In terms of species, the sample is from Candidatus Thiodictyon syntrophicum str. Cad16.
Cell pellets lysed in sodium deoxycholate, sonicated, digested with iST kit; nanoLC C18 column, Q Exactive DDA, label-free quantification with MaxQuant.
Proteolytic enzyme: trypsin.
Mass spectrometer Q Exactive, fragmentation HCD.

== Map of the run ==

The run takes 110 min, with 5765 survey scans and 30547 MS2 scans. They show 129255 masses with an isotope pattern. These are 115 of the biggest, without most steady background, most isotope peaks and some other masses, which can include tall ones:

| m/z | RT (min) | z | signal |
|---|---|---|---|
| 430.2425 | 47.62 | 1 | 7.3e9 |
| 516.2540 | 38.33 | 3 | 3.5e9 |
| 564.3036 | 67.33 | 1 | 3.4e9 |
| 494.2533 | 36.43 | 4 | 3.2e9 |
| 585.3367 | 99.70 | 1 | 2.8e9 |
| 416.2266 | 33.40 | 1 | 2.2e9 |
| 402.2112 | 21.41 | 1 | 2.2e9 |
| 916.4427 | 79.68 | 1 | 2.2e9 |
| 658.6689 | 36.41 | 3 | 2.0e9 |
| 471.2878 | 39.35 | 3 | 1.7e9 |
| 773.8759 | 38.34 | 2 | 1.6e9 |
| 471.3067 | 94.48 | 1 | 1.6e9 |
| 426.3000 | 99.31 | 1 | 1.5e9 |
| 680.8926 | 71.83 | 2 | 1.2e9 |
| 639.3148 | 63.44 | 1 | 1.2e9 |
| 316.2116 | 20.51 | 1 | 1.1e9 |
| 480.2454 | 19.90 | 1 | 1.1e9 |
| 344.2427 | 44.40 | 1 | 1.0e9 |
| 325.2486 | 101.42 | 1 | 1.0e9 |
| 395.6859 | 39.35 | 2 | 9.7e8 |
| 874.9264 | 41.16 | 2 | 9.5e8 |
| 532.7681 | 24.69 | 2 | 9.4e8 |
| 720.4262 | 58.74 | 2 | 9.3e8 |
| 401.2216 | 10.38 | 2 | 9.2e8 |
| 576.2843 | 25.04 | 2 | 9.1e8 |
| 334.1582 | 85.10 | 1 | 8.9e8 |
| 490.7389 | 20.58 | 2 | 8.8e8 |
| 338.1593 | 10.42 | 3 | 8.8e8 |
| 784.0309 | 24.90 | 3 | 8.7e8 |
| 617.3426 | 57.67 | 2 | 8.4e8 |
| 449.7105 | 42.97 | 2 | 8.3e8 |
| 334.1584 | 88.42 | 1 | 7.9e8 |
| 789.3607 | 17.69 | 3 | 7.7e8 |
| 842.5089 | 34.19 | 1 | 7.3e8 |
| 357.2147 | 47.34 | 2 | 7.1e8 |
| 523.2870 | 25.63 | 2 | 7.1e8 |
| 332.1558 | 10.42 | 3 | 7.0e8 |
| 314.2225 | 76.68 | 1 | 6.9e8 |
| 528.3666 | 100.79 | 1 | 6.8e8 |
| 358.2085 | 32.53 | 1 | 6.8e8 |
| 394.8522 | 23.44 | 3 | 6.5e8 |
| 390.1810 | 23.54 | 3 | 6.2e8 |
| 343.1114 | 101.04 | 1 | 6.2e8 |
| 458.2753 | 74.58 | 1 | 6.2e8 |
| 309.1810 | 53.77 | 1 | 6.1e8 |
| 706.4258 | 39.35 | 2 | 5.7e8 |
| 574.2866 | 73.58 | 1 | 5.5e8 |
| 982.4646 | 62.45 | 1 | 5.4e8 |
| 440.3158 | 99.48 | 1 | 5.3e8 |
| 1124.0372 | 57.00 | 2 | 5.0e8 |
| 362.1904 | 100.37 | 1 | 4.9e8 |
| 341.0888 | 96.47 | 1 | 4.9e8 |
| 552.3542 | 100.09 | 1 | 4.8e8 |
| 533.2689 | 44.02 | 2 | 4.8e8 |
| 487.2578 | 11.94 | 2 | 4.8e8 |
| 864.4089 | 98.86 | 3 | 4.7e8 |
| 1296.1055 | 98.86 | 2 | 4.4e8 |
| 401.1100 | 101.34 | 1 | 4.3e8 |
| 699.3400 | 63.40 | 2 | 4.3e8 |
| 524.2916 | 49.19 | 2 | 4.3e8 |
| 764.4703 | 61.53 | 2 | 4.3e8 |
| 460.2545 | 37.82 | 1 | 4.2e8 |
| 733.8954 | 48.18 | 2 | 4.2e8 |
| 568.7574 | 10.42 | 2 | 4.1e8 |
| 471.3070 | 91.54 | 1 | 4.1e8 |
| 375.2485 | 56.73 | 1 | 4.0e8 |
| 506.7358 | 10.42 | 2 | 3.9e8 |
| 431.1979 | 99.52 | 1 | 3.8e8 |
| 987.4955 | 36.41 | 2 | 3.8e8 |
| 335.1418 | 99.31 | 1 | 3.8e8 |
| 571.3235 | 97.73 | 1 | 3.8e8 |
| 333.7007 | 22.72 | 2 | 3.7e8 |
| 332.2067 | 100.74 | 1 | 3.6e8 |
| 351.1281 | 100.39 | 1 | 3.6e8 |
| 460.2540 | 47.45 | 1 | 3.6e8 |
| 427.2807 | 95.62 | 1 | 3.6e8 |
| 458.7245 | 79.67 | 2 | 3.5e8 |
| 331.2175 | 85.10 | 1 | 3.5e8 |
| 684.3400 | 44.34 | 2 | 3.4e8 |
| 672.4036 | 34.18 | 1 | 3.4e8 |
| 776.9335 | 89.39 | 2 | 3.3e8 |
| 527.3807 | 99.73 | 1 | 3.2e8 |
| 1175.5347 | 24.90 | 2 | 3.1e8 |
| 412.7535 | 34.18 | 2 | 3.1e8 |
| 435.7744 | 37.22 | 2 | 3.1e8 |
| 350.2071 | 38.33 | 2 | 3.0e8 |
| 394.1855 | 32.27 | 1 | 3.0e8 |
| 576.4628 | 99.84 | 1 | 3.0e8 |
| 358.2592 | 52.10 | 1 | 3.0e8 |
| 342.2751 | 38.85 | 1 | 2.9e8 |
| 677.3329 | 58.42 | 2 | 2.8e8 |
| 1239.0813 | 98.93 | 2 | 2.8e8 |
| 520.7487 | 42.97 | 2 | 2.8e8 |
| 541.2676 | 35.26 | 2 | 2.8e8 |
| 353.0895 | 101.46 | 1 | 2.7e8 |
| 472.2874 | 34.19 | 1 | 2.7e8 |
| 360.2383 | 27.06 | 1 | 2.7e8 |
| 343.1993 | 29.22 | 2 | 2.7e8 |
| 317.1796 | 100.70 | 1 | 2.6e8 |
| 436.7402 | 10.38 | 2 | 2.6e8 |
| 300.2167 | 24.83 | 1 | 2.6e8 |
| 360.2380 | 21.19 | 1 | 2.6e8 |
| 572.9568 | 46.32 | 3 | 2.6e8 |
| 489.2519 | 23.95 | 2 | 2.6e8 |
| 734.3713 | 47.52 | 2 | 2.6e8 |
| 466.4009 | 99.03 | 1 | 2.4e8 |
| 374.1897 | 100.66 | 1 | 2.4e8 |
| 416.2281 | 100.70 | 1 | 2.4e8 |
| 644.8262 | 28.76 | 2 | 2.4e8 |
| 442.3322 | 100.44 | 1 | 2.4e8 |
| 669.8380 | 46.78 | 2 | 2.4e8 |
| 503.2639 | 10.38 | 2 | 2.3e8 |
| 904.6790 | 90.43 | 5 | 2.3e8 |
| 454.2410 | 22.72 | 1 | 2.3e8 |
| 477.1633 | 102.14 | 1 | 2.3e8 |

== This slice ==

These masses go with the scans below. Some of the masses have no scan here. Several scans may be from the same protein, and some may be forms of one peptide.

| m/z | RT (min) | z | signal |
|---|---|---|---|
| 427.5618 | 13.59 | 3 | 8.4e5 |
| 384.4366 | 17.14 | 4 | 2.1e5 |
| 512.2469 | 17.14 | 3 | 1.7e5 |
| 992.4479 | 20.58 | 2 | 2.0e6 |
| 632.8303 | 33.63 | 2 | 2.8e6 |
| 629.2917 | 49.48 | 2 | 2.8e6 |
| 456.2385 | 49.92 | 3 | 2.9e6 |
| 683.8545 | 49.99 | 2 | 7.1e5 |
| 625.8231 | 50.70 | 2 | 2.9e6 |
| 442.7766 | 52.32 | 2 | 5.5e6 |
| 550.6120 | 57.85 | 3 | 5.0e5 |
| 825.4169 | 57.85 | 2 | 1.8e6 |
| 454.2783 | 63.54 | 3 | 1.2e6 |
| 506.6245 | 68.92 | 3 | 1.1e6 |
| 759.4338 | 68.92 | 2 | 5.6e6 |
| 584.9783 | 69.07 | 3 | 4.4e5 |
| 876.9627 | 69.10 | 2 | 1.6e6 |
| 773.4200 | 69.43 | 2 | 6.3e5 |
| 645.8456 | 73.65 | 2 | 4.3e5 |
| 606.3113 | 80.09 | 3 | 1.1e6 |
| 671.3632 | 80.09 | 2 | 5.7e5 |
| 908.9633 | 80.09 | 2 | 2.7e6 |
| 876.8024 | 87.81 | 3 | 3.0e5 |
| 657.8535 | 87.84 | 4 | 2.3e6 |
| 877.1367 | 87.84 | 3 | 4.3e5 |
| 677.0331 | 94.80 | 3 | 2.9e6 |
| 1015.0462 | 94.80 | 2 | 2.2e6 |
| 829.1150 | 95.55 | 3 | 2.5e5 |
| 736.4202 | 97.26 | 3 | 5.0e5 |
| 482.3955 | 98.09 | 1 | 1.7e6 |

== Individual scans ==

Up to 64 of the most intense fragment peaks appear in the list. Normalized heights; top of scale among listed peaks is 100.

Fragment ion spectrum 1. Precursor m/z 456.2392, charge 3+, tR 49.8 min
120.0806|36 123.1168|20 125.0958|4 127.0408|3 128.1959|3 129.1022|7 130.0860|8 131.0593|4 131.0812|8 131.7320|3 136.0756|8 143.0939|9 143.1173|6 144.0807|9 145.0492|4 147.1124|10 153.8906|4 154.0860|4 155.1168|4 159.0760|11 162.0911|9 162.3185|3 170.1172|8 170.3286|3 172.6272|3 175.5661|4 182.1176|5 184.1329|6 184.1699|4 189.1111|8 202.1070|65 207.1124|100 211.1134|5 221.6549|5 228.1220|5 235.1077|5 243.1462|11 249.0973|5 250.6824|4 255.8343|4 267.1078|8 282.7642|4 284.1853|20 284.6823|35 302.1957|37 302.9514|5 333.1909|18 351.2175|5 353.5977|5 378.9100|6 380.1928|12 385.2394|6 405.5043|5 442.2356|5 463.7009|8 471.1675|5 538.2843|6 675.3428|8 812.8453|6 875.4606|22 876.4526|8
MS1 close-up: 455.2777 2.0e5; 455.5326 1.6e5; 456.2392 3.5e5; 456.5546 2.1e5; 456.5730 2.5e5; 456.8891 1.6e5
Candidate peptides:
#1 SFSAVTVHDYLK	high, 90%
Source protein: Histidinol dehydrogenase (THSYN_12320, A0A2K8UGN8, Candidatus Thiodictyon)
Peak identities: 120.0806 immonium F, 129.1022 y1-H2O, 130.0860 y1-NH3, 136.0756 immonium Y, 147.1124 y1, 207.1124 a2, 235.1077 b2, 538.2843 y4, 675.3428 y5, 875.4606 y7

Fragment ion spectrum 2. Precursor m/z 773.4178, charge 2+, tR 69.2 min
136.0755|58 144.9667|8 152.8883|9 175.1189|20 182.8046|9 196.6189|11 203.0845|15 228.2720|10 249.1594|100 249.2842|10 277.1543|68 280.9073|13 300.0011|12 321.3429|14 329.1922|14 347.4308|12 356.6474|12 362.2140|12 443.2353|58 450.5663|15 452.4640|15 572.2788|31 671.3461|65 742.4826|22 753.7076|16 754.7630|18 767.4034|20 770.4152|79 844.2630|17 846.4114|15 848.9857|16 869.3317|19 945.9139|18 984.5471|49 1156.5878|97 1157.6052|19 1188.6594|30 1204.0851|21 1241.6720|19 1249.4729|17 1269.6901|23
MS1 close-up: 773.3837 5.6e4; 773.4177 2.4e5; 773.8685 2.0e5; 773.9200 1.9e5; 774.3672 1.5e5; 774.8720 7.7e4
Candidate peptides:
#1 LYIGDTLVVENPGR	very high, 99%
Source protein: PA14 domain-containing protein (THSYN_14705, A0A2K8U933, Candidatus Thiodictyon)
Peak identities: 136.0755 immonium Y, 175.1189 y1, 249.1594 a2, 277.1543 b2, 329.1922 y3, 443.2353 y4, 572.2788 y5, 671.3461 y6, 770.4152 y7, 984.5471 y9, 1156.5878 y11, 1269.6901 y12

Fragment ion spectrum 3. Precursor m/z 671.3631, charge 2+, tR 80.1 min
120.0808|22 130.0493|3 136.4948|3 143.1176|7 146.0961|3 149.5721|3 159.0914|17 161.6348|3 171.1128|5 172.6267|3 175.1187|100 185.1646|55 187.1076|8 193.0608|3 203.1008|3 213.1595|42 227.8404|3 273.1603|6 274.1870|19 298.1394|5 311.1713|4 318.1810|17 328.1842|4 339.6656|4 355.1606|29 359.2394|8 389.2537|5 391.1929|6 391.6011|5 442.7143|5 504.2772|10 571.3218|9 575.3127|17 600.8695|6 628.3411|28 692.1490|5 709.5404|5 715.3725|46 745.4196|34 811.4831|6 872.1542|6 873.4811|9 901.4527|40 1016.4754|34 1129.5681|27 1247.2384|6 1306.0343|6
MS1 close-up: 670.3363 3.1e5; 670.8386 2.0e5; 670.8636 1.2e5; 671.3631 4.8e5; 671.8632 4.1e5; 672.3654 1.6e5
Candidate peptides:
#1 LVLDWSGPDLAR	very high, 99%
Source protein: PA14 domain-containing protein (THSYN_14705, A0A2K8U933, Candidatus Thiodictyon)
Peak identities: 159.0914 immonium W, 175.1187 y1, 185.1646 a2, 213.1595 b2, 328.1842 VLD internal, 359.2394 y3, 442.7143 y8-NH3++, 571.3218 y5, 628.3411 y6, 715.3725 y7, 901.4527 y8, 1016.4754 y9, 1129.5681 y10

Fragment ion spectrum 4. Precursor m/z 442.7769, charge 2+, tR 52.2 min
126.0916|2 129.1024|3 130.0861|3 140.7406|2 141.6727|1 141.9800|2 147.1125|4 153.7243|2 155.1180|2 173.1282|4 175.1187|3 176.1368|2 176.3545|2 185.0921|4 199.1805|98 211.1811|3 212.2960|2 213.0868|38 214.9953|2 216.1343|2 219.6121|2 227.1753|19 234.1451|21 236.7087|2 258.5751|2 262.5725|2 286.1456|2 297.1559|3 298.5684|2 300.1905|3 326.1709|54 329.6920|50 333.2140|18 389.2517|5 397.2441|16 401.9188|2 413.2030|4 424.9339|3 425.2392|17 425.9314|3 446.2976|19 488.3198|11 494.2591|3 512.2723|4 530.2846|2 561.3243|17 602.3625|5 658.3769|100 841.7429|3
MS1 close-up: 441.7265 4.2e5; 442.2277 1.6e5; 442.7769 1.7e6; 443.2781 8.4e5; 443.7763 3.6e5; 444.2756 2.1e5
Candidate peptides:
#1 LLPDLVSK	very high, 99%
Source protein: Histidinol dehydrogenase (THSYN_12320, A0A2K8UGN8, Candidatus Thiodictyon)
Peak identities: 129.1024 y1-H2O, 130.0861 y1-NH3, 147.1125 y1, 185.0921 PD-CO internal, 199.1805 a2, 213.0868 PD internal, 216.1343 y2-H2O, 227.1753 b2, 234.1451 y2, 300.1905 LVS internal, 326.1709 LPD internal, 329.6920 y6++, 333.2140 y3, 425.2392 PDLV internal, 446.2976 y4, 512.2723 PDLVS internal, 561.3243 y5, 658.3769 y6

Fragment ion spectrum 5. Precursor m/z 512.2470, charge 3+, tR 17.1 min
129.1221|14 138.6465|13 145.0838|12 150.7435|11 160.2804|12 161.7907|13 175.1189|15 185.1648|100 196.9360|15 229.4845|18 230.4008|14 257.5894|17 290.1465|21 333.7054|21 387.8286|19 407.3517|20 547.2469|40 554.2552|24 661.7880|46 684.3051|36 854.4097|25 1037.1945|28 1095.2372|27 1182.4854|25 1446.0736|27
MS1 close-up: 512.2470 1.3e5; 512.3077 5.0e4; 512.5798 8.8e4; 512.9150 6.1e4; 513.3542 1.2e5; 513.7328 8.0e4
Candidate peptides:
#1 LVTDHDGLHGAEDR	high, 90%
Source protein: PA14 domain-containing protein (THSYN_14705, A0A2K8U933, Candidatus Thiodictyon)
Peak identities: 175.1189 y1, 185.1648 a2, 290.1465 y2, 547.2469 y5, 661.7880 y12++, 684.3051 y6, 854.4097 y8

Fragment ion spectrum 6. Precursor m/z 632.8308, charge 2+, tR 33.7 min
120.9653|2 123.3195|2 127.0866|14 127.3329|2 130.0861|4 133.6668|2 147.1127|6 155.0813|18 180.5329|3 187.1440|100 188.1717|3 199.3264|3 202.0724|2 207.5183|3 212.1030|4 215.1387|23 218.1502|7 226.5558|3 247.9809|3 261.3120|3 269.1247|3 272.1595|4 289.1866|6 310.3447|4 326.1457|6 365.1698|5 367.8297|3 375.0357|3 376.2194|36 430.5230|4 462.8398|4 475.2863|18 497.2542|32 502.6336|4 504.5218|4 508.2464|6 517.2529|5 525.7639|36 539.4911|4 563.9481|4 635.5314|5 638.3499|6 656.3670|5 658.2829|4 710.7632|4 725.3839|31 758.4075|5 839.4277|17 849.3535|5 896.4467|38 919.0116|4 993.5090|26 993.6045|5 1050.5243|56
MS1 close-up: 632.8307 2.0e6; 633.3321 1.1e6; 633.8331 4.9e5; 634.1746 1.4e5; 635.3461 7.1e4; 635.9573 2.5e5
Candidate peptides:
#1 TLGPGNSYVSAAK	very high, 99%
Source protein: Histidinol dehydrogenase (THSYN_12320, A0A2K8UGN8, Candidatus Thiodictyon)
Peak identities: 127.0866 GP-CO internal, 130.0861 y1-NH3, 147.1127 y1, 155.0813 GP internal, 187.1440 a2, 212.1030 GPG internal, 215.1387 b2, 218.1502 y2, 269.1247 PGN internal, 272.1595 b3, 289.1866 y3, 326.1457 GPGN internal, 376.2194 y4, 475.2863 y5, 497.2542 y10++, 517.2529 y11-NH3++, 525.7639 y11++, 638.3499 y6, 725.3839 y7, 839.4277 y8, 896.4467 y9, 993.5090 y10, 1050.5243 y11

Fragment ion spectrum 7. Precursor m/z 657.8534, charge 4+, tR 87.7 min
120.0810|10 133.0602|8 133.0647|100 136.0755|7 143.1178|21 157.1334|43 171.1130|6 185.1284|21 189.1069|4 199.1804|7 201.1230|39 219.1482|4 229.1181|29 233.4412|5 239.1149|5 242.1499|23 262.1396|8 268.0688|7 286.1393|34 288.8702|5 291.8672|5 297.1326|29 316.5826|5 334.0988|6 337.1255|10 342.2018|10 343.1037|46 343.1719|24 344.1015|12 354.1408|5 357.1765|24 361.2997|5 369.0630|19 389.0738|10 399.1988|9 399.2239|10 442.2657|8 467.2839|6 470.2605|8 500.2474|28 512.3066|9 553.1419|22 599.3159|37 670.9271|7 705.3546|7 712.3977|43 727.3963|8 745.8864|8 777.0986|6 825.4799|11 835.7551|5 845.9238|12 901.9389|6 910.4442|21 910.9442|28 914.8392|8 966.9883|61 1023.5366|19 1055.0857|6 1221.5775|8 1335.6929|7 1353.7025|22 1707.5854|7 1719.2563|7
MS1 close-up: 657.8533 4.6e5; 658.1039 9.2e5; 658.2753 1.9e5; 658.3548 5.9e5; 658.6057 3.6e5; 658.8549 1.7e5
Candidate peptides:
#1 IAGLDLLIEAEHGPDSTALLVTHDK	very high, 99%
Source protein: Histidinol dehydrogenase (THSYN_12320, A0A2K8UGN8, Candidatus Thiodictyon)
Peak identities: 157.1334 a2, 185.1284 b2, 242.1499 b3, 262.1396 y2, 286.1393 GLD internal, 342.2018 LDL internal, 354.1408 THD internal, 357.1765 AGLD internal, 399.1988 y3, 399.2239 GLDL internal, 442.2657 a5, 470.2605 b5, 500.2474 y4, 599.3159 y5, 712.3977 y6, 745.8864 y14++, 825.4799 y7, 845.9238 y16++, 901.9389 y17-NH3++, 910.4442 y17++, 910.9442 y17++ isotope, 966.9883 y18++, 1023.5366 y19++, 1335.6929 y13-H2O, 1353.7025 y13

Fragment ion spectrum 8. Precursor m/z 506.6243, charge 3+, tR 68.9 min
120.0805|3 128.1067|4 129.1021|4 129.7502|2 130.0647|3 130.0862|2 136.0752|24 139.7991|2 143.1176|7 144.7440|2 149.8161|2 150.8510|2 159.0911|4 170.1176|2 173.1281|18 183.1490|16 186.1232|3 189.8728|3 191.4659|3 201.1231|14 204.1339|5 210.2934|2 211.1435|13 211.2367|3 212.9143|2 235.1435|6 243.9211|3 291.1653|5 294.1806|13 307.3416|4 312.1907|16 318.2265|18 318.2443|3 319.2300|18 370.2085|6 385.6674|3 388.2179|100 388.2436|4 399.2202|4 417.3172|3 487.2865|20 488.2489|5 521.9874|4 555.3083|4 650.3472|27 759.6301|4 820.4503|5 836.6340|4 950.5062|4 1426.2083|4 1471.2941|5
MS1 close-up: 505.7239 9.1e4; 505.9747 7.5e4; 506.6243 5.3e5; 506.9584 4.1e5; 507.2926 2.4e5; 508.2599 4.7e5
Candidate peptides:
#1 VTPITSVGLYVPSGK	very high, 99%
Source protein: Histidinol dehydrogenase (THSYN_12320, A0A2K8UGN8, Candidatus Thiodictyon)
Peak identities: 129.1021 y1-H2O, 130.0862 y1-NH3, 136.0752 immonium Y, 173.1281 a2, 183.1490 PI-CO internal, 186.1232 y2-H2O, 201.1231 b2, 204.1339 y2, 211.1435 PI internal, 235.1435 y5-H2O++, 291.1653 y3, 294.1806 TPI-H2O internal, 312.1907 TPI internal, 370.2085 y4-H2O, 388.2179 y4, 399.2202 PITS internal, 487.2865 y5, 555.3083 PITSVG internal, 650.3472 y6, 820.4503 y8

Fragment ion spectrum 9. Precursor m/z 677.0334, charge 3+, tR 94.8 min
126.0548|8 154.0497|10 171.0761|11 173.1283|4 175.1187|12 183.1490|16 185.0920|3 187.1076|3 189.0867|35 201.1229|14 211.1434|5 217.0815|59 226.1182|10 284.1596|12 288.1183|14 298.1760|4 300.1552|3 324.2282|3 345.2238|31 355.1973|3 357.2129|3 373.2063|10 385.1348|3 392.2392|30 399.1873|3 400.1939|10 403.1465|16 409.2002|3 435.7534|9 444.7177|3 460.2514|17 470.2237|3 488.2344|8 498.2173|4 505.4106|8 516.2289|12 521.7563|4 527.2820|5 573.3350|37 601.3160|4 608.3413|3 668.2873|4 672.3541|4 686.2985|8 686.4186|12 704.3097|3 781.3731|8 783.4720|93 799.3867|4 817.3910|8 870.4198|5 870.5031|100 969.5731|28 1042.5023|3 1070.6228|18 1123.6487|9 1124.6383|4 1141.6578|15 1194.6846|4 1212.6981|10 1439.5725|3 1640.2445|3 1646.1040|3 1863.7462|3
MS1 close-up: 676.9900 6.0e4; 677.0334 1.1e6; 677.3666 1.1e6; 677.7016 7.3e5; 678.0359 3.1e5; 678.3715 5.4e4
Candidate peptides:
#1 SEADISTLAATVSPIIDAVR	very high, 99%
Source protein: Histidinol dehydrogenase (THSYN_12320, A0A2K8UGN8, Candidatus Thiodictyon)
Peak identities: 173.1283 IS-CO internal, 175.1187 y1, 183.1490 PI-CO internal, 185.0920 SP internal, 187.1076 VS internal, 189.0867 a2, 201.1229 IS internal, 211.1434 PI internal, 217.0815 b2, 284.1596 VSP internal, 288.1183 b3, 298.1760 SPI internal, 300.1552 ADI internal, 324.2282 PII internal, 345.2238 y3, 357.2129 TLAA internal, 373.2063 STLA internal, 385.1348 b4-H2O, 392.2392 y7++, 403.1465 b4, 435.7534 y8++, 460.2514 y4, 488.2344 a5, 498.2173 b5-H2O, 516.2289 b5, 573.3350 y5, 686.2985 b7-H2O, 686.4186 y6, 704.3097 b7, 783.4720 y7, 799.3867 b8-H2O, 817.3910 b8, 870.4198 b9-H2O, 870.5031 y8, 969.5731 y9, 1042.5023 b11-H2O, 1070.6228 y10, 1123.6487 y11-H2O, 1124.6383 y11-NH3, 1141.6578 y11, 1194.6846 y12-H2O, 1212.6981 y12

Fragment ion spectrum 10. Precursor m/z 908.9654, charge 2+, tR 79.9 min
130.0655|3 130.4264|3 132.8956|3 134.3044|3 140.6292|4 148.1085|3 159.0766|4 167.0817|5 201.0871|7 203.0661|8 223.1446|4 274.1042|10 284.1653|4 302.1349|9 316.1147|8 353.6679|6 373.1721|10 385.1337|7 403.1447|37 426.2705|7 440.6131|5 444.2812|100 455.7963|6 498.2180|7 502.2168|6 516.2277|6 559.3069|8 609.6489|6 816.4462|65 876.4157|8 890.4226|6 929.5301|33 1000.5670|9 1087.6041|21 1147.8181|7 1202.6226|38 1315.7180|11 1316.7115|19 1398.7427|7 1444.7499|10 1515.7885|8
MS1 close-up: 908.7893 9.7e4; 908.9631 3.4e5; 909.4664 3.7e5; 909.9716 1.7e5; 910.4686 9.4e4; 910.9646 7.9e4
Candidate peptides:
#1 VSDAEIDSAIGSLDPSIK	very high, 99%
Source protein: Histidinol dehydrogenase (THSYN_12320, A0A2K8UGN8, Candidatus Thiodictyon)
Peak identities: 159.0766 SA internal, 201.0871 AE internal, 203.0661 SD internal, 274.1042 SDA internal, 302.1349 b3, 316.1147 DAE internal, 373.1721 b4, 403.1447 SDAE internal, 426.2705 y4-H2O, 444.2812 y4, 502.2168 b5, 559.3069 y5, 816.4462 y8, 929.5301 y9, 1000.5670 y10, 1087.6041 y11, 1202.6226 y12, 1315.7180 y13, 1444.7499 y14, 1515.7885 y15

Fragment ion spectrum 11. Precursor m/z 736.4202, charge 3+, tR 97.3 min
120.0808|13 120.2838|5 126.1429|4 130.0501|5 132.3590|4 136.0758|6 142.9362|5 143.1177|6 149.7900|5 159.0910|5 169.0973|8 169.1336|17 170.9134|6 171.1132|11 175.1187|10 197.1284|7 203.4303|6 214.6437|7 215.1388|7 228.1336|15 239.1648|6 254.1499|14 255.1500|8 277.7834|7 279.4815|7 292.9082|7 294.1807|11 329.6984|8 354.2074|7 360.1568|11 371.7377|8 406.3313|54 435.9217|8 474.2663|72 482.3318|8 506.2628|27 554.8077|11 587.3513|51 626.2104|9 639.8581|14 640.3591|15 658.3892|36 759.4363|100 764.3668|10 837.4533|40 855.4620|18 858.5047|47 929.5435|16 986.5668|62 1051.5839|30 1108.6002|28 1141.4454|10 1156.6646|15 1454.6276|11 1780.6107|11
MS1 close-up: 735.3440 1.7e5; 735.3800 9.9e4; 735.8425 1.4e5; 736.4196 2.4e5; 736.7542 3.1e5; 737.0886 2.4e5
Candidate peptides:
#1 LPDFPALTPVGLGAVTALGLER	very high, 99%
Source protein: PA14 domain-containing protein (THSYN_14705, A0A2K8U933, Candidatus Thiodictyon)
Peak identities: 120.0808 immonium F, 143.1177 GL-CO internal, 169.0973 PA internal, 169.1336 PV-CO internal, 171.1132 GL internal, 175.1187 y1, 197.1284 PV internal, 215.1388 LT internal, 228.1336 GLG internal, 254.1499 PVG internal, 294.1807 y5++, 329.6984 y6++, 360.1568 PDF internal, 474.2663 y4, 587.3513 y5, 658.3892 y6, 759.4363 y7, 837.4533 b8-H2O, 855.4620 b8, 858.5047 y8, 929.5435 y9, 986.5668 y10, 1051.5839 b10, 1108.6002 b11, 1156.6646 y12

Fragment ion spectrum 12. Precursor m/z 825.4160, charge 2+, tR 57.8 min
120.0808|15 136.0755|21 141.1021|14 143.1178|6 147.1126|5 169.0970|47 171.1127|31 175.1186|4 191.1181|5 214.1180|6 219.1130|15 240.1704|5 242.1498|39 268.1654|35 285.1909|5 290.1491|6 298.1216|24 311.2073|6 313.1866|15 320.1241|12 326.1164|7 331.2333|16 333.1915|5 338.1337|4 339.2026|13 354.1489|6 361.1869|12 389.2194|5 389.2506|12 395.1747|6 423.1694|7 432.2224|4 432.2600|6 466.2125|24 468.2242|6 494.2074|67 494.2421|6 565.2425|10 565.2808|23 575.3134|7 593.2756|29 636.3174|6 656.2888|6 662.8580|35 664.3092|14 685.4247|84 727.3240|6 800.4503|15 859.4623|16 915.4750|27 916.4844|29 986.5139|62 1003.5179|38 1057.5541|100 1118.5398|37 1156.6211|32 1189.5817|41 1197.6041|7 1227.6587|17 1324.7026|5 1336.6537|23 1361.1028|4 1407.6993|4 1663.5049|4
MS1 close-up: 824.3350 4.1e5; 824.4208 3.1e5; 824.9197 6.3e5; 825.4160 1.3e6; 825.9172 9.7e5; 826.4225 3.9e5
Candidate peptides:
#1 VAAAFADSGGNLGETLR selected as M+1	high, 90%
Source protein: PA14 domain-containing protein (THSYN_14705, A0A2K8U933, Candidatus Thiodictyon)
Peak identities: 120.0808 immonium F, 143.1178 a2, 171.1127 b2, 175.1186 y1, 214.1180 AAA internal, 242.1498 b3, 285.1909 a4, 290.1491 AAF internal, 313.1866 b4, 361.1869 AAAF internal, 389.2506 y3, 575.3134 y5, 859.4623 y8, 916.4844 y9, 1003.5179 y10, 1118.5398 y11, 1189.5817 y12, 1336.6537 y13

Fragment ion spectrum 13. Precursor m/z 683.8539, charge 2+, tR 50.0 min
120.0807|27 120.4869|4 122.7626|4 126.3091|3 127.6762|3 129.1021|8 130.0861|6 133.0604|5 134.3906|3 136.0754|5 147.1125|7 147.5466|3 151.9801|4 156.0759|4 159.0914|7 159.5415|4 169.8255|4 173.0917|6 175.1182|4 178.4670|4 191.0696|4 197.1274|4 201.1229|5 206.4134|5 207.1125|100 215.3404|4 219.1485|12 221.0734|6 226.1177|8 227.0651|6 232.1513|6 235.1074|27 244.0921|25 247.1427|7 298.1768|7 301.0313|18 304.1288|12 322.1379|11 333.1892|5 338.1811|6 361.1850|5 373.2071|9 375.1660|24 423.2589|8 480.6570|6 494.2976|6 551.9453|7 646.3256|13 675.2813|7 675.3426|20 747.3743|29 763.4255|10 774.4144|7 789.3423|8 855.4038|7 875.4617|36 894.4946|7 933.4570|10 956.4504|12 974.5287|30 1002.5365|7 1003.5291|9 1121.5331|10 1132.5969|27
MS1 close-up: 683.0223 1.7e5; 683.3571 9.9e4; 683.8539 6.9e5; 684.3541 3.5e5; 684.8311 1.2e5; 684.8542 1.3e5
The same neutral mass as scan 1, at another charge and at about the same time. Recurring here: scan 1's b2, y1, y5 and y7.
Candidate peptides:
#1 SFSAVTVHDYLK	very high, 99%
Source protein: Histidinol dehydrogenase (THSYN_12320, A0A2K8UGN8, Candidatus Thiodictyon)
Peak identities: 120.0807 immonium F, 129.1021 y1-H2O, 130.0861 y1-NH3, 136.0754 immonium Y, 147.1125 y1, 201.1229 VT internal, 207.1125 a2, 235.1074 b2, 304.1288 b3-H2O, 322.1379 b3, 338.1811 TVH internal, 375.1660 b4-H2O, 423.2589 y3, 675.3426 y5, 774.4144 y6, 875.4617 y7, 974.5287 y8, 1132.5969 y10

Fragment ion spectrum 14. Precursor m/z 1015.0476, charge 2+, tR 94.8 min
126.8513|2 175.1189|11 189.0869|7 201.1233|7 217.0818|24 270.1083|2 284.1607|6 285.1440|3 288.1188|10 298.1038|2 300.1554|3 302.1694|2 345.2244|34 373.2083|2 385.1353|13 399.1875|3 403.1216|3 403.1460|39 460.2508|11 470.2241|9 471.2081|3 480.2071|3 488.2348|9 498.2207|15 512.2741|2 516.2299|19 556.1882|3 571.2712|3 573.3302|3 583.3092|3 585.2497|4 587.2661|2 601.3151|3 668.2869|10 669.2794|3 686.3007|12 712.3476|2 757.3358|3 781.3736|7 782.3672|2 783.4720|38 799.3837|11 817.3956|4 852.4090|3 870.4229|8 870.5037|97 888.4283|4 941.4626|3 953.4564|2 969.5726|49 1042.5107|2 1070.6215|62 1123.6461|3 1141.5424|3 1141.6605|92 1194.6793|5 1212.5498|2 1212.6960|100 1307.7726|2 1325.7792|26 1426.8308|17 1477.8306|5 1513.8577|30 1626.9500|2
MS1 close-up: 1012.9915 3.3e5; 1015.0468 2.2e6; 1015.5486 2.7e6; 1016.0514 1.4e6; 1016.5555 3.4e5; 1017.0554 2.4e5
Same neutral mass as scan 9, in a different charge state and at about the same time. Recurring here: scan 9's y4, y5, y7, y8, y9, y10, y11 and y12.
Candidate peptides:
#1 SEADISTLAATVSPIIDAVR	very high, 99%
Source protein: Histidinol dehydrogenase (THSYN_12320, A0A2K8UGN8, Candidatus Thiodictyon)
Peak identities: 175.1189 y1, 189.0869 a2, 201.1233 IS internal, 217.0818 b2, 270.1083 b3-H2O, 284.1607 VSP internal, 288.1188 b3, 300.1554 ADI internal, 302.1694 IST internal, 345.2244 y3, 373.2083 STLA internal, 385.1353 b4-H2O, 403.1460 b4, 460.2508 y4, 488.2348 a5, 498.2207 b5-H2O, 516.2299 b5, 573.3302 y5, 585.2497 b6-H2O, 686.3007 b7-H2O, 783.4720 y7, 799.3837 b8-H2O, 817.3956 b8, 870.4229 b9-H2O, 870.5037 y8, 888.4283 b9, 941.4626 b10-H2O, 969.5726 y9, 1042.5107 b11-H2O, 1070.6215 y10, 1123.6461 y11-H2O, 1141.6605 y11, 1194.6793 y12-H2O, 1212.6960 y12, 1307.7726 y13-H2O, 1325.7792 y13, 1426.8308 y14, 1513.8577 y15, 1626.9500 y16

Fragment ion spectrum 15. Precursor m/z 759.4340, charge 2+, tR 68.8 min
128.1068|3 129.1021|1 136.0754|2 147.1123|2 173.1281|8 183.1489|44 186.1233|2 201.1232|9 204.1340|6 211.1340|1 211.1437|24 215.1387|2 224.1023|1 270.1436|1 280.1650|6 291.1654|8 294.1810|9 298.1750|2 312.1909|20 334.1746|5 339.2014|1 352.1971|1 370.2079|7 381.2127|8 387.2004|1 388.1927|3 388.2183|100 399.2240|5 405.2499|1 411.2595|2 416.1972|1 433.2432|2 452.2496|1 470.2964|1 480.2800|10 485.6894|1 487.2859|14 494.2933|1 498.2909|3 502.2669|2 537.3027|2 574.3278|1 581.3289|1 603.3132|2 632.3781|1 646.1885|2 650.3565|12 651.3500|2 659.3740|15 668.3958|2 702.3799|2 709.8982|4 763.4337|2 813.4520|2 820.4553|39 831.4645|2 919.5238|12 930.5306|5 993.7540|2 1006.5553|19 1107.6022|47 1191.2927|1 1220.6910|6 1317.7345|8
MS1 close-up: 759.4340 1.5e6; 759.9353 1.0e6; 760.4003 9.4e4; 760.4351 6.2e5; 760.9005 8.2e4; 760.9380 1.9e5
Same neutral mass as scan 8, at another charge and at about the same time. The peaks in common include scan 8's b2, y2, y3, y4, y5, y6 and y8.
Candidate peptides:
#1 VTPITSVGLYVPSGK	very high, 99%
Source protein: Histidinol dehydrogenase (THSYN_12320, A0A2K8UGN8, Candidatus Thiodictyon)
Peak identities: 129.1021 y1-H2O, 136.0754 immonium Y, 147.1123 y1, 173.1281 a2, 183.1489 PI-CO internal, 186.1233 y2-H2O, 201.1232 b2, 204.1340 y2, 211.1437 PI internal, 215.1387 IT internal, 280.1650 b3-H2O, 291.1654 y3, 294.1810 TPI-H2O internal, 298.1750 b3, 312.1909 TPI internal, 334.1746 GLY internal, 370.2079 y4-H2O, 388.2183 y4, 399.2240 PITS internal, 411.2595 b4, 433.2432 VGLY internal, 487.2859 y5, 494.2933 b5-H2O, 498.2909 PITSV internal, 581.3289 b6-H2O, 650.3565 y6, 659.3740 y13++, 709.8982 y14++, 763.4337 y7, 820.4553 y8, 919.5238 y9, 1006.5553 y10, 1107.6022 y11, 1220.6910 y12, 1317.7345 y13

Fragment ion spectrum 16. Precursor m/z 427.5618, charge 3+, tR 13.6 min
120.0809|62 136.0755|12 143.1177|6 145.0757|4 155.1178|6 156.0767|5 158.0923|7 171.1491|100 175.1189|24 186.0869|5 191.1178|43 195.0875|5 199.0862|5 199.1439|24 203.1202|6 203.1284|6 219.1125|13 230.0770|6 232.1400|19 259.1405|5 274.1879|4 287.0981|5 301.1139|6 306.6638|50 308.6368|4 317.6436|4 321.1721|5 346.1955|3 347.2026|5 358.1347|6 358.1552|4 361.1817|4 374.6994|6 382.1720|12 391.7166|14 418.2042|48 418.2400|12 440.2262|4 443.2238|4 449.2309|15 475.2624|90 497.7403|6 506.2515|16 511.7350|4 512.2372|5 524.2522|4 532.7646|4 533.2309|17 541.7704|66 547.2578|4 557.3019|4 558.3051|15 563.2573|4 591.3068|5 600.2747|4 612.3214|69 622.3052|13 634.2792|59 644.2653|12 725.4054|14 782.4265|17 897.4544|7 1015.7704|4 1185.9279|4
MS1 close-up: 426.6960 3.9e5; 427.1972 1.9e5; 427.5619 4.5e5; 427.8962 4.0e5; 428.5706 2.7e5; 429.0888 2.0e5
Candidate peptides:
#1 VVANDGLHGAATR	very high, 99%
Source protein: PA14 domain-containing protein (THSYN_14705, A0A2K8U933, Candidatus Thiodictyon)
Peak identities: 158.0923 y1-NH3, 171.1491 a2, 175.1189 y1, 186.0869 AN internal, 195.0875 HG internal, 199.1439 b2, 230.0770 ND internal, 259.1405 y2-NH3, 287.0981 NDG internal, 301.1139 AND internal, 306.6638 y6++, 347.2026 y3, 358.1347 ANDG internal, 391.7166 y8++, 418.2400 y4, 440.2262 y9-H2O++, 449.2309 y9++, 475.2624 y5, 497.7403 y10-NH3++, 506.2515 y10++, 532.7646 y11-H2O++, 541.7704 y11++, 591.3068 y12++, 612.3214 y6, 725.4054 y7, 782.4265 y8, 897.4544 y9
Looks chimeric with: AFTDGEGR, 2+, precursor 426.70. Ions: 219.1125 b2, 232.1400 y2, 361.1817 y3, 418.2042 y4, 533.2309 y5, 634.2792 y6

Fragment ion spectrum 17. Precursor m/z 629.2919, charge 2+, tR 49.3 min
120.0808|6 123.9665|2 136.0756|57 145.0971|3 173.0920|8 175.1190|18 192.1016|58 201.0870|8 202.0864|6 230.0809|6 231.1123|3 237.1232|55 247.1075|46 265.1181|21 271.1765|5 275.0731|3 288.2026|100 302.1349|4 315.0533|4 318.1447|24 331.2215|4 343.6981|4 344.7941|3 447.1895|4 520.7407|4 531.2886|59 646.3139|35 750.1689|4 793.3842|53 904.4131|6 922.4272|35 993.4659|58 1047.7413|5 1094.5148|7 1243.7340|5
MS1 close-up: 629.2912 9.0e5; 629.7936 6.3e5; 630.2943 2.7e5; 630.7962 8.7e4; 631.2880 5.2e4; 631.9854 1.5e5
Candidate peptides:
#1 YTAEFDGADLR	very high, 99%
Source protein: Histidinol dehydrogenase (THSYN_12320, A0A2K8UGN8, Candidatus Thiodictyon)
Peak identities: 120.0808 immonium F, 136.0756 immonium Y, 145.0971 TA-CO internal, 173.0920 TA internal, 175.1190 y1, 201.0870 AE internal, 237.1232 a2, 247.1075 b2-H2O, 265.1181 b2, 271.1765 y2-NH3, 288.2026 y2, 302.1349 TAE internal, 318.1447 b3-H2O, 447.1895 b4-H2O, 531.2886 y5, 646.3139 y6, 793.3842 y7, 904.4131 y8-H2O, 922.4272 y8, 993.4659 y9, 1094.5148 y10

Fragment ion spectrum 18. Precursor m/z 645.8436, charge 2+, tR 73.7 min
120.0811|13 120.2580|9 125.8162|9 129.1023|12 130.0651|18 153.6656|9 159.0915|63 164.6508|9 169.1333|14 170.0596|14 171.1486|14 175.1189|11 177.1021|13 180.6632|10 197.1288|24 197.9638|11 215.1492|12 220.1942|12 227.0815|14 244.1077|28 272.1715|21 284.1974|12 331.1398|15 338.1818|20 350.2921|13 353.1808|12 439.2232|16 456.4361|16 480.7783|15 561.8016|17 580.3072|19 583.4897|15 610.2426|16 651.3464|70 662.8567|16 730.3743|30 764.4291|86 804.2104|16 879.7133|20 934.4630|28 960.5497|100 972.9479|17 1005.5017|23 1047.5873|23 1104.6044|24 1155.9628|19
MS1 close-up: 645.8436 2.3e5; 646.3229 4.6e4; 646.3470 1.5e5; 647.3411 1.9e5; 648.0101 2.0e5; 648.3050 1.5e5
Candidate peptides:
#1 WGSPVLALEYR	very high, 99%
Source protein: PA14 domain-containing protein (THSYN_14705, A0A2K8U933, Candidatus Thiodictyon)
Peak identities: 159.0915 immonium W, 169.1333 PV-CO internal, 175.1189 y1, 197.1288 PV internal, 244.1077 b2, 284.1974 VLA internal, 331.1398 b3, 338.1818 y2, 480.7783 y8++, 580.3072 y4, 651.3464 y5, 764.4291 y6, 960.5497 y8, 1047.5873 y9, 1104.6044 y10

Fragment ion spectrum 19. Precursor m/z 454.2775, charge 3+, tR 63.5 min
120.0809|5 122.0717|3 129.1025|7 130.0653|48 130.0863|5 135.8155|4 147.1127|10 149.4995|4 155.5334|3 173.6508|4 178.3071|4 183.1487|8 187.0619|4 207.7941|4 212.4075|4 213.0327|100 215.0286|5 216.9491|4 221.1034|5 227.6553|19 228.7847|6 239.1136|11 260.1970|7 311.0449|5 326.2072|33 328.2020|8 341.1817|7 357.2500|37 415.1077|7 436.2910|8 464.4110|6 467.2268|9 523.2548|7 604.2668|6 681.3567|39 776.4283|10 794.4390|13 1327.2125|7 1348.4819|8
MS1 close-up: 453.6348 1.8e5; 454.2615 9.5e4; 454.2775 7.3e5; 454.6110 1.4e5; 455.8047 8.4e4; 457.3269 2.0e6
Candidate peptides:
#1 LTHTLDLLPPLK	very high, 99%
Source protein: PA14 domain-containing protein (THSYN_14705, A0A2K8U933, Candidatus Thiodictyon)
Peak identities: 129.1025 y1-H2O, 130.0863 y1-NH3, 147.1127 y1, 227.6553 y4++, 260.1970 y2, 341.1817 b6++, 357.2500 y3, 436.2910 y4-H2O, 467.2268 HTLD internal, 681.3567 b6, 776.4283 b7-H2O, 794.4390 b7

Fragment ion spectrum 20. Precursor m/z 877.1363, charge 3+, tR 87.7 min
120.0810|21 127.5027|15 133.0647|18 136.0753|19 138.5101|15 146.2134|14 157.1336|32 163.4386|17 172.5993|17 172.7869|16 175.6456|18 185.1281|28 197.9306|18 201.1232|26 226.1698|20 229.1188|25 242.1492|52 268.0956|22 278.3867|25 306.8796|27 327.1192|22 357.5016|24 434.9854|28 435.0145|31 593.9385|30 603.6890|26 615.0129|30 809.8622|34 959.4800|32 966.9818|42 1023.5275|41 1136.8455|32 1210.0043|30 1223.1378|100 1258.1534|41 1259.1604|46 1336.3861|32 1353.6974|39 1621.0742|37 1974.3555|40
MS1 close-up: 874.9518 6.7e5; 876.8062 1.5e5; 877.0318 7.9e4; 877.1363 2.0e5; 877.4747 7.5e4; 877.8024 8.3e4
Candidate peptides:
#1 IAGLDLLIEAEHGPDSTALLVTHDK selected as M+1	high, 90%
Source protein: Histidinol dehydrogenase (THSYN_12320, A0A2K8UGN8, Candidatus Thiodictyon)
Peak identities: 157.1336 a2, 185.1281 b2, 242.1492 b3, 966.9818 y18++, 1023.5275 y19++, 1258.1534 y24++, 1353.6974 y13

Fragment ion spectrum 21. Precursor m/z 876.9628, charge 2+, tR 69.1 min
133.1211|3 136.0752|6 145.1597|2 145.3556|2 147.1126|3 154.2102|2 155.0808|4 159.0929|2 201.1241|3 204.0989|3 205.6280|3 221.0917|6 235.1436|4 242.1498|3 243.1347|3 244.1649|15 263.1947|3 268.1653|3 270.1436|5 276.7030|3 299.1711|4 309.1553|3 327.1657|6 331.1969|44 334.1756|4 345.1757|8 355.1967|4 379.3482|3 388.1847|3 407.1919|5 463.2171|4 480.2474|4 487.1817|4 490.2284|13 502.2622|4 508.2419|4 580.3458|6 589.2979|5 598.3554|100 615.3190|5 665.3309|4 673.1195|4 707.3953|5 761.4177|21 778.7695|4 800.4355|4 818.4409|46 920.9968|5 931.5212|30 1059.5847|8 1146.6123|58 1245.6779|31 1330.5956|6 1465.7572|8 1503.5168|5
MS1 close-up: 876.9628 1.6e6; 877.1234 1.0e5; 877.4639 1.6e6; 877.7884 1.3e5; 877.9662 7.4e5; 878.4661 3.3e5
Candidate peptides:
#1 SSIGYVSQLGYPGISPK	very high, 99%
Source protein: Histidinol dehydrogenase (THSYN_12320, A0A2K8UGN8, Candidatus Thiodictyon)
Peak identities: 136.0752 immonium Y, 147.1126 y1, 155.0808 PG internal, 201.1241 SI internal, 221.0917 GY internal, 242.1498 QL internal, 244.1649 y2, 268.1653 PGI internal, 270.1436 b3-H2O, 299.1711 QLG internal, 327.1657 b4-H2O, 331.1969 y3, 334.1756 IGY internal, 345.1757 b4, 355.1967 PGIS internal, 407.1919 GYVS internal, 480.2474 a5, 490.2284 b5-H2O, 508.2419 b5, 580.3458 y6-H2O, 589.2979 b6-H2O, 598.3554 y6, 761.4177 y7, 800.4355 y8-H2O, 818.4409 y8, 931.5212 y9, 1059.5847 y10, 1146.6123 y11, 1245.6779 y12, 1465.7572 y14

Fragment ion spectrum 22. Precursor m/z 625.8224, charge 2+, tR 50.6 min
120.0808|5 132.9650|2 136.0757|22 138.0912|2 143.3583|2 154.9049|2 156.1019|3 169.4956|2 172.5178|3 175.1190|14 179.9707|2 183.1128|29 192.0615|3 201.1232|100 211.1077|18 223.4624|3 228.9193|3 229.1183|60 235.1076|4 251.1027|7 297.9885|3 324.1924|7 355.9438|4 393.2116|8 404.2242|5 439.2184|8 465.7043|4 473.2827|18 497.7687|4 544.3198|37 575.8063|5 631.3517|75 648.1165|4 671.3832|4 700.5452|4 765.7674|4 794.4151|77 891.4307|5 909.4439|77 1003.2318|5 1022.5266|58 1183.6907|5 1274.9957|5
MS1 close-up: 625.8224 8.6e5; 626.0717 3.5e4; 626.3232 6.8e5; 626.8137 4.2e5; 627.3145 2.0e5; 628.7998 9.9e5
Candidate peptides:
#1 EVLDYSAANIR	very high, 99%
Source protein: Histidinol dehydrogenase (THSYN_12320, A0A2K8UGN8, Candidatus Thiodictyon)
Peak identities: 136.0757 immonium Y, 175.1190 y1, 201.1232 a2, 211.1077 b2-H2O, 229.1183 b2, 251.1027 YS internal, 324.1924 b3-H2O, 439.2184 b4-H2O, 473.2827 y4, 544.3198 y5, 631.3517 y6, 794.4151 y7, 891.4307 y8-H2O, 909.4439 y8, 1022.5266 y9

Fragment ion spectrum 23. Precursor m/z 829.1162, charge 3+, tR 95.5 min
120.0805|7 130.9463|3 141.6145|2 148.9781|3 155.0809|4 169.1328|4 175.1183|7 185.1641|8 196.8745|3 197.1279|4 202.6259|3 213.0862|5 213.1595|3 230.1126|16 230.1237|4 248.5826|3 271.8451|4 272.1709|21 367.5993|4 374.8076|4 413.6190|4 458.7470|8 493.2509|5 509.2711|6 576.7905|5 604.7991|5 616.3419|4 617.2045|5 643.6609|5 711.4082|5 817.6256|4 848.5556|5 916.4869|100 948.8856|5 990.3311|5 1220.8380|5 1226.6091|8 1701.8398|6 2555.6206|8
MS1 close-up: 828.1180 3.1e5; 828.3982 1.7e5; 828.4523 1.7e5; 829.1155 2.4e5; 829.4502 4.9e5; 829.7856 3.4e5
Candidate peptides:
#1 VLPDFGSLTPVATGTLPGFTLEPR	low, 60%
Source protein: PA14 domain-containing protein (THSYN_14705, A0A2K8U933, Candidatus Thiodictyon), if the peptide is right
Peak identities: 120.0805 immonium F, 155.0809 PG internal, 169.1328 PV-CO internal, 175.1183 y1, 185.1641 a2, 197.1279 PV internal, 213.0862 PD internal, 213.1595 b2, 230.1126 ATG internal, 272.1709 y2, 458.7470 y8++, 916.4869 y8

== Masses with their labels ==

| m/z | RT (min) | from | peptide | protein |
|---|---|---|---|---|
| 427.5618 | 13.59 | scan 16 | VVANDGLHGAATR | PA14 domain-containing protein (A0A2K8U933) |
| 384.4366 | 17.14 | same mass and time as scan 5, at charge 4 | LVTDHDGLHGAEDR | PA14 domain-containing protein (A0A2K8U933) |
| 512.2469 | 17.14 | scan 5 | LVTDHDGLHGAEDR | PA14 domain-containing protein (A0A2K8U933) |
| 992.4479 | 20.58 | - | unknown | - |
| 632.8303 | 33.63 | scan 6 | TLGPGNSYVSAAK | Histidinol dehydrogenase (A0A2K8UGN8) |
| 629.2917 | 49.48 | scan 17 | YTAEFDGADLR | Histidinol dehydrogenase (A0A2K8UGN8) |
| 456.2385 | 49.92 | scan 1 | SFSAVTVHDYLK | Histidinol dehydrogenase (A0A2K8UGN8) |
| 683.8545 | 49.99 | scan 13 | SFSAVTVHDYLK | Histidinol dehydrogenase (A0A2K8UGN8) |
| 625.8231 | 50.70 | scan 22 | EVLDYSAANIR | Histidinol dehydrogenase (A0A2K8UGN8) |
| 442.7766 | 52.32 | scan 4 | LLPDLVSK | Histidinol dehydrogenase (A0A2K8UGN8) |
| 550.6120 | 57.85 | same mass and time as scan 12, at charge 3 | VAAAFADSGGNLGETLR selected as M+1 | PA14 domain-containing protein (A0A2K8U933) |
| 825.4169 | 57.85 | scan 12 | VAAAFADSGGNLGETLR selected as M+1 | PA14 domain-containing protein (A0A2K8U933) |
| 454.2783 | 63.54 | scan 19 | LTHTLDLLPPLK | PA14 domain-containing protein (A0A2K8U933) |
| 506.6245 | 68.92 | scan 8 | VTPITSVGLYVPSGK | Histidinol dehydrogenase (A0A2K8UGN8) |
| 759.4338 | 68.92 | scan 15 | VTPITSVGLYVPSGK | Histidinol dehydrogenase (A0A2K8UGN8) |
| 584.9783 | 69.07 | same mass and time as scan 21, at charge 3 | SSIGYVSQLGYPGISPK | Histidinol dehydrogenase (A0A2K8UGN8) |
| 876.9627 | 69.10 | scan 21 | SSIGYVSQLGYPGISPK | Histidinol dehydrogenase (A0A2K8UGN8) |
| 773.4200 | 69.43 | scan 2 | LYIGDTLVVENPGR | PA14 domain-containing protein (A0A2K8U933) |
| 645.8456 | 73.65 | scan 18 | WGSPVLALEYR | PA14 domain-containing protein (A0A2K8U933) |
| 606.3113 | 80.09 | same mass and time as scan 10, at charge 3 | VSDAEIDSAIGSLDPSIK | Histidinol dehydrogenase (A0A2K8UGN8) |
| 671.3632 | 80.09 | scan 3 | LVLDWSGPDLAR | PA14 domain-containing protein (A0A2K8U933) |
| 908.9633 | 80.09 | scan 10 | VSDAEIDSAIGSLDPSIK | Histidinol dehydrogenase (A0A2K8UGN8) |
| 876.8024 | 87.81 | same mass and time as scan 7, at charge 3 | IAGLDLLIEAEHGPDSTALLVTHDK | Histidinol dehydrogenase (A0A2K8UGN8) |
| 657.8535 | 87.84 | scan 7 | IAGLDLLIEAEHGPDSTALLVTHDK | Histidinol dehydrogenase (A0A2K8UGN8) |
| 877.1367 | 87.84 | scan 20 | IAGLDLLIEAEHGPDSTALLVTHDK selected as M+1 | Histidinol dehydrogenase (A0A2K8UGN8) |
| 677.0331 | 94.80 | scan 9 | SEADISTLAATVSPIIDAVR | Histidinol dehydrogenase (A0A2K8UGN8) |
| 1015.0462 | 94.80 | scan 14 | SEADISTLAATVSPIIDAVR | Histidinol dehydrogenase (A0A2K8UGN8) |
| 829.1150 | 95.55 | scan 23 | VLPDFGSLTPVATGTLPGFTLEPR (uncertain) | PA14 domain-containing protein (A0A2K8U933), if the peptide is right |
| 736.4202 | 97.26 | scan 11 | LPDFPALTPVGLGAVTALGLER | PA14 domain-containing protein (A0A2K8U933) |
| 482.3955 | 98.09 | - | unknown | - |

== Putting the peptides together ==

- Scans 1, 4, 6, 7, 8, 9, 10, 13, 14, 15, 17, 20, 21 and 22: 10 peptides of Histidinol dehydrogenase (THSYN_12320, A0A2K8UGN8, Candidatus Thiodictyon). These scans cover residues 13-32, 42-52, 58-86, 112-126, 201-213, 243-267, 276-283, 372-383 and 385-401 of its 423 residues.
- Scans 2, 3, 5, 11, 12, 16, 18 and 19: 8 peptides of PA14 domain-containing protein (THSYN_14705, A0A2K8U933, Candidatus Thiodictyon). These scans cover residues 109-121, 303-314, 322-333, 454-464, 726-739, 825-846, 887-900 and 1520-1536 of its 1741 residues. Scan 23 may belong here too.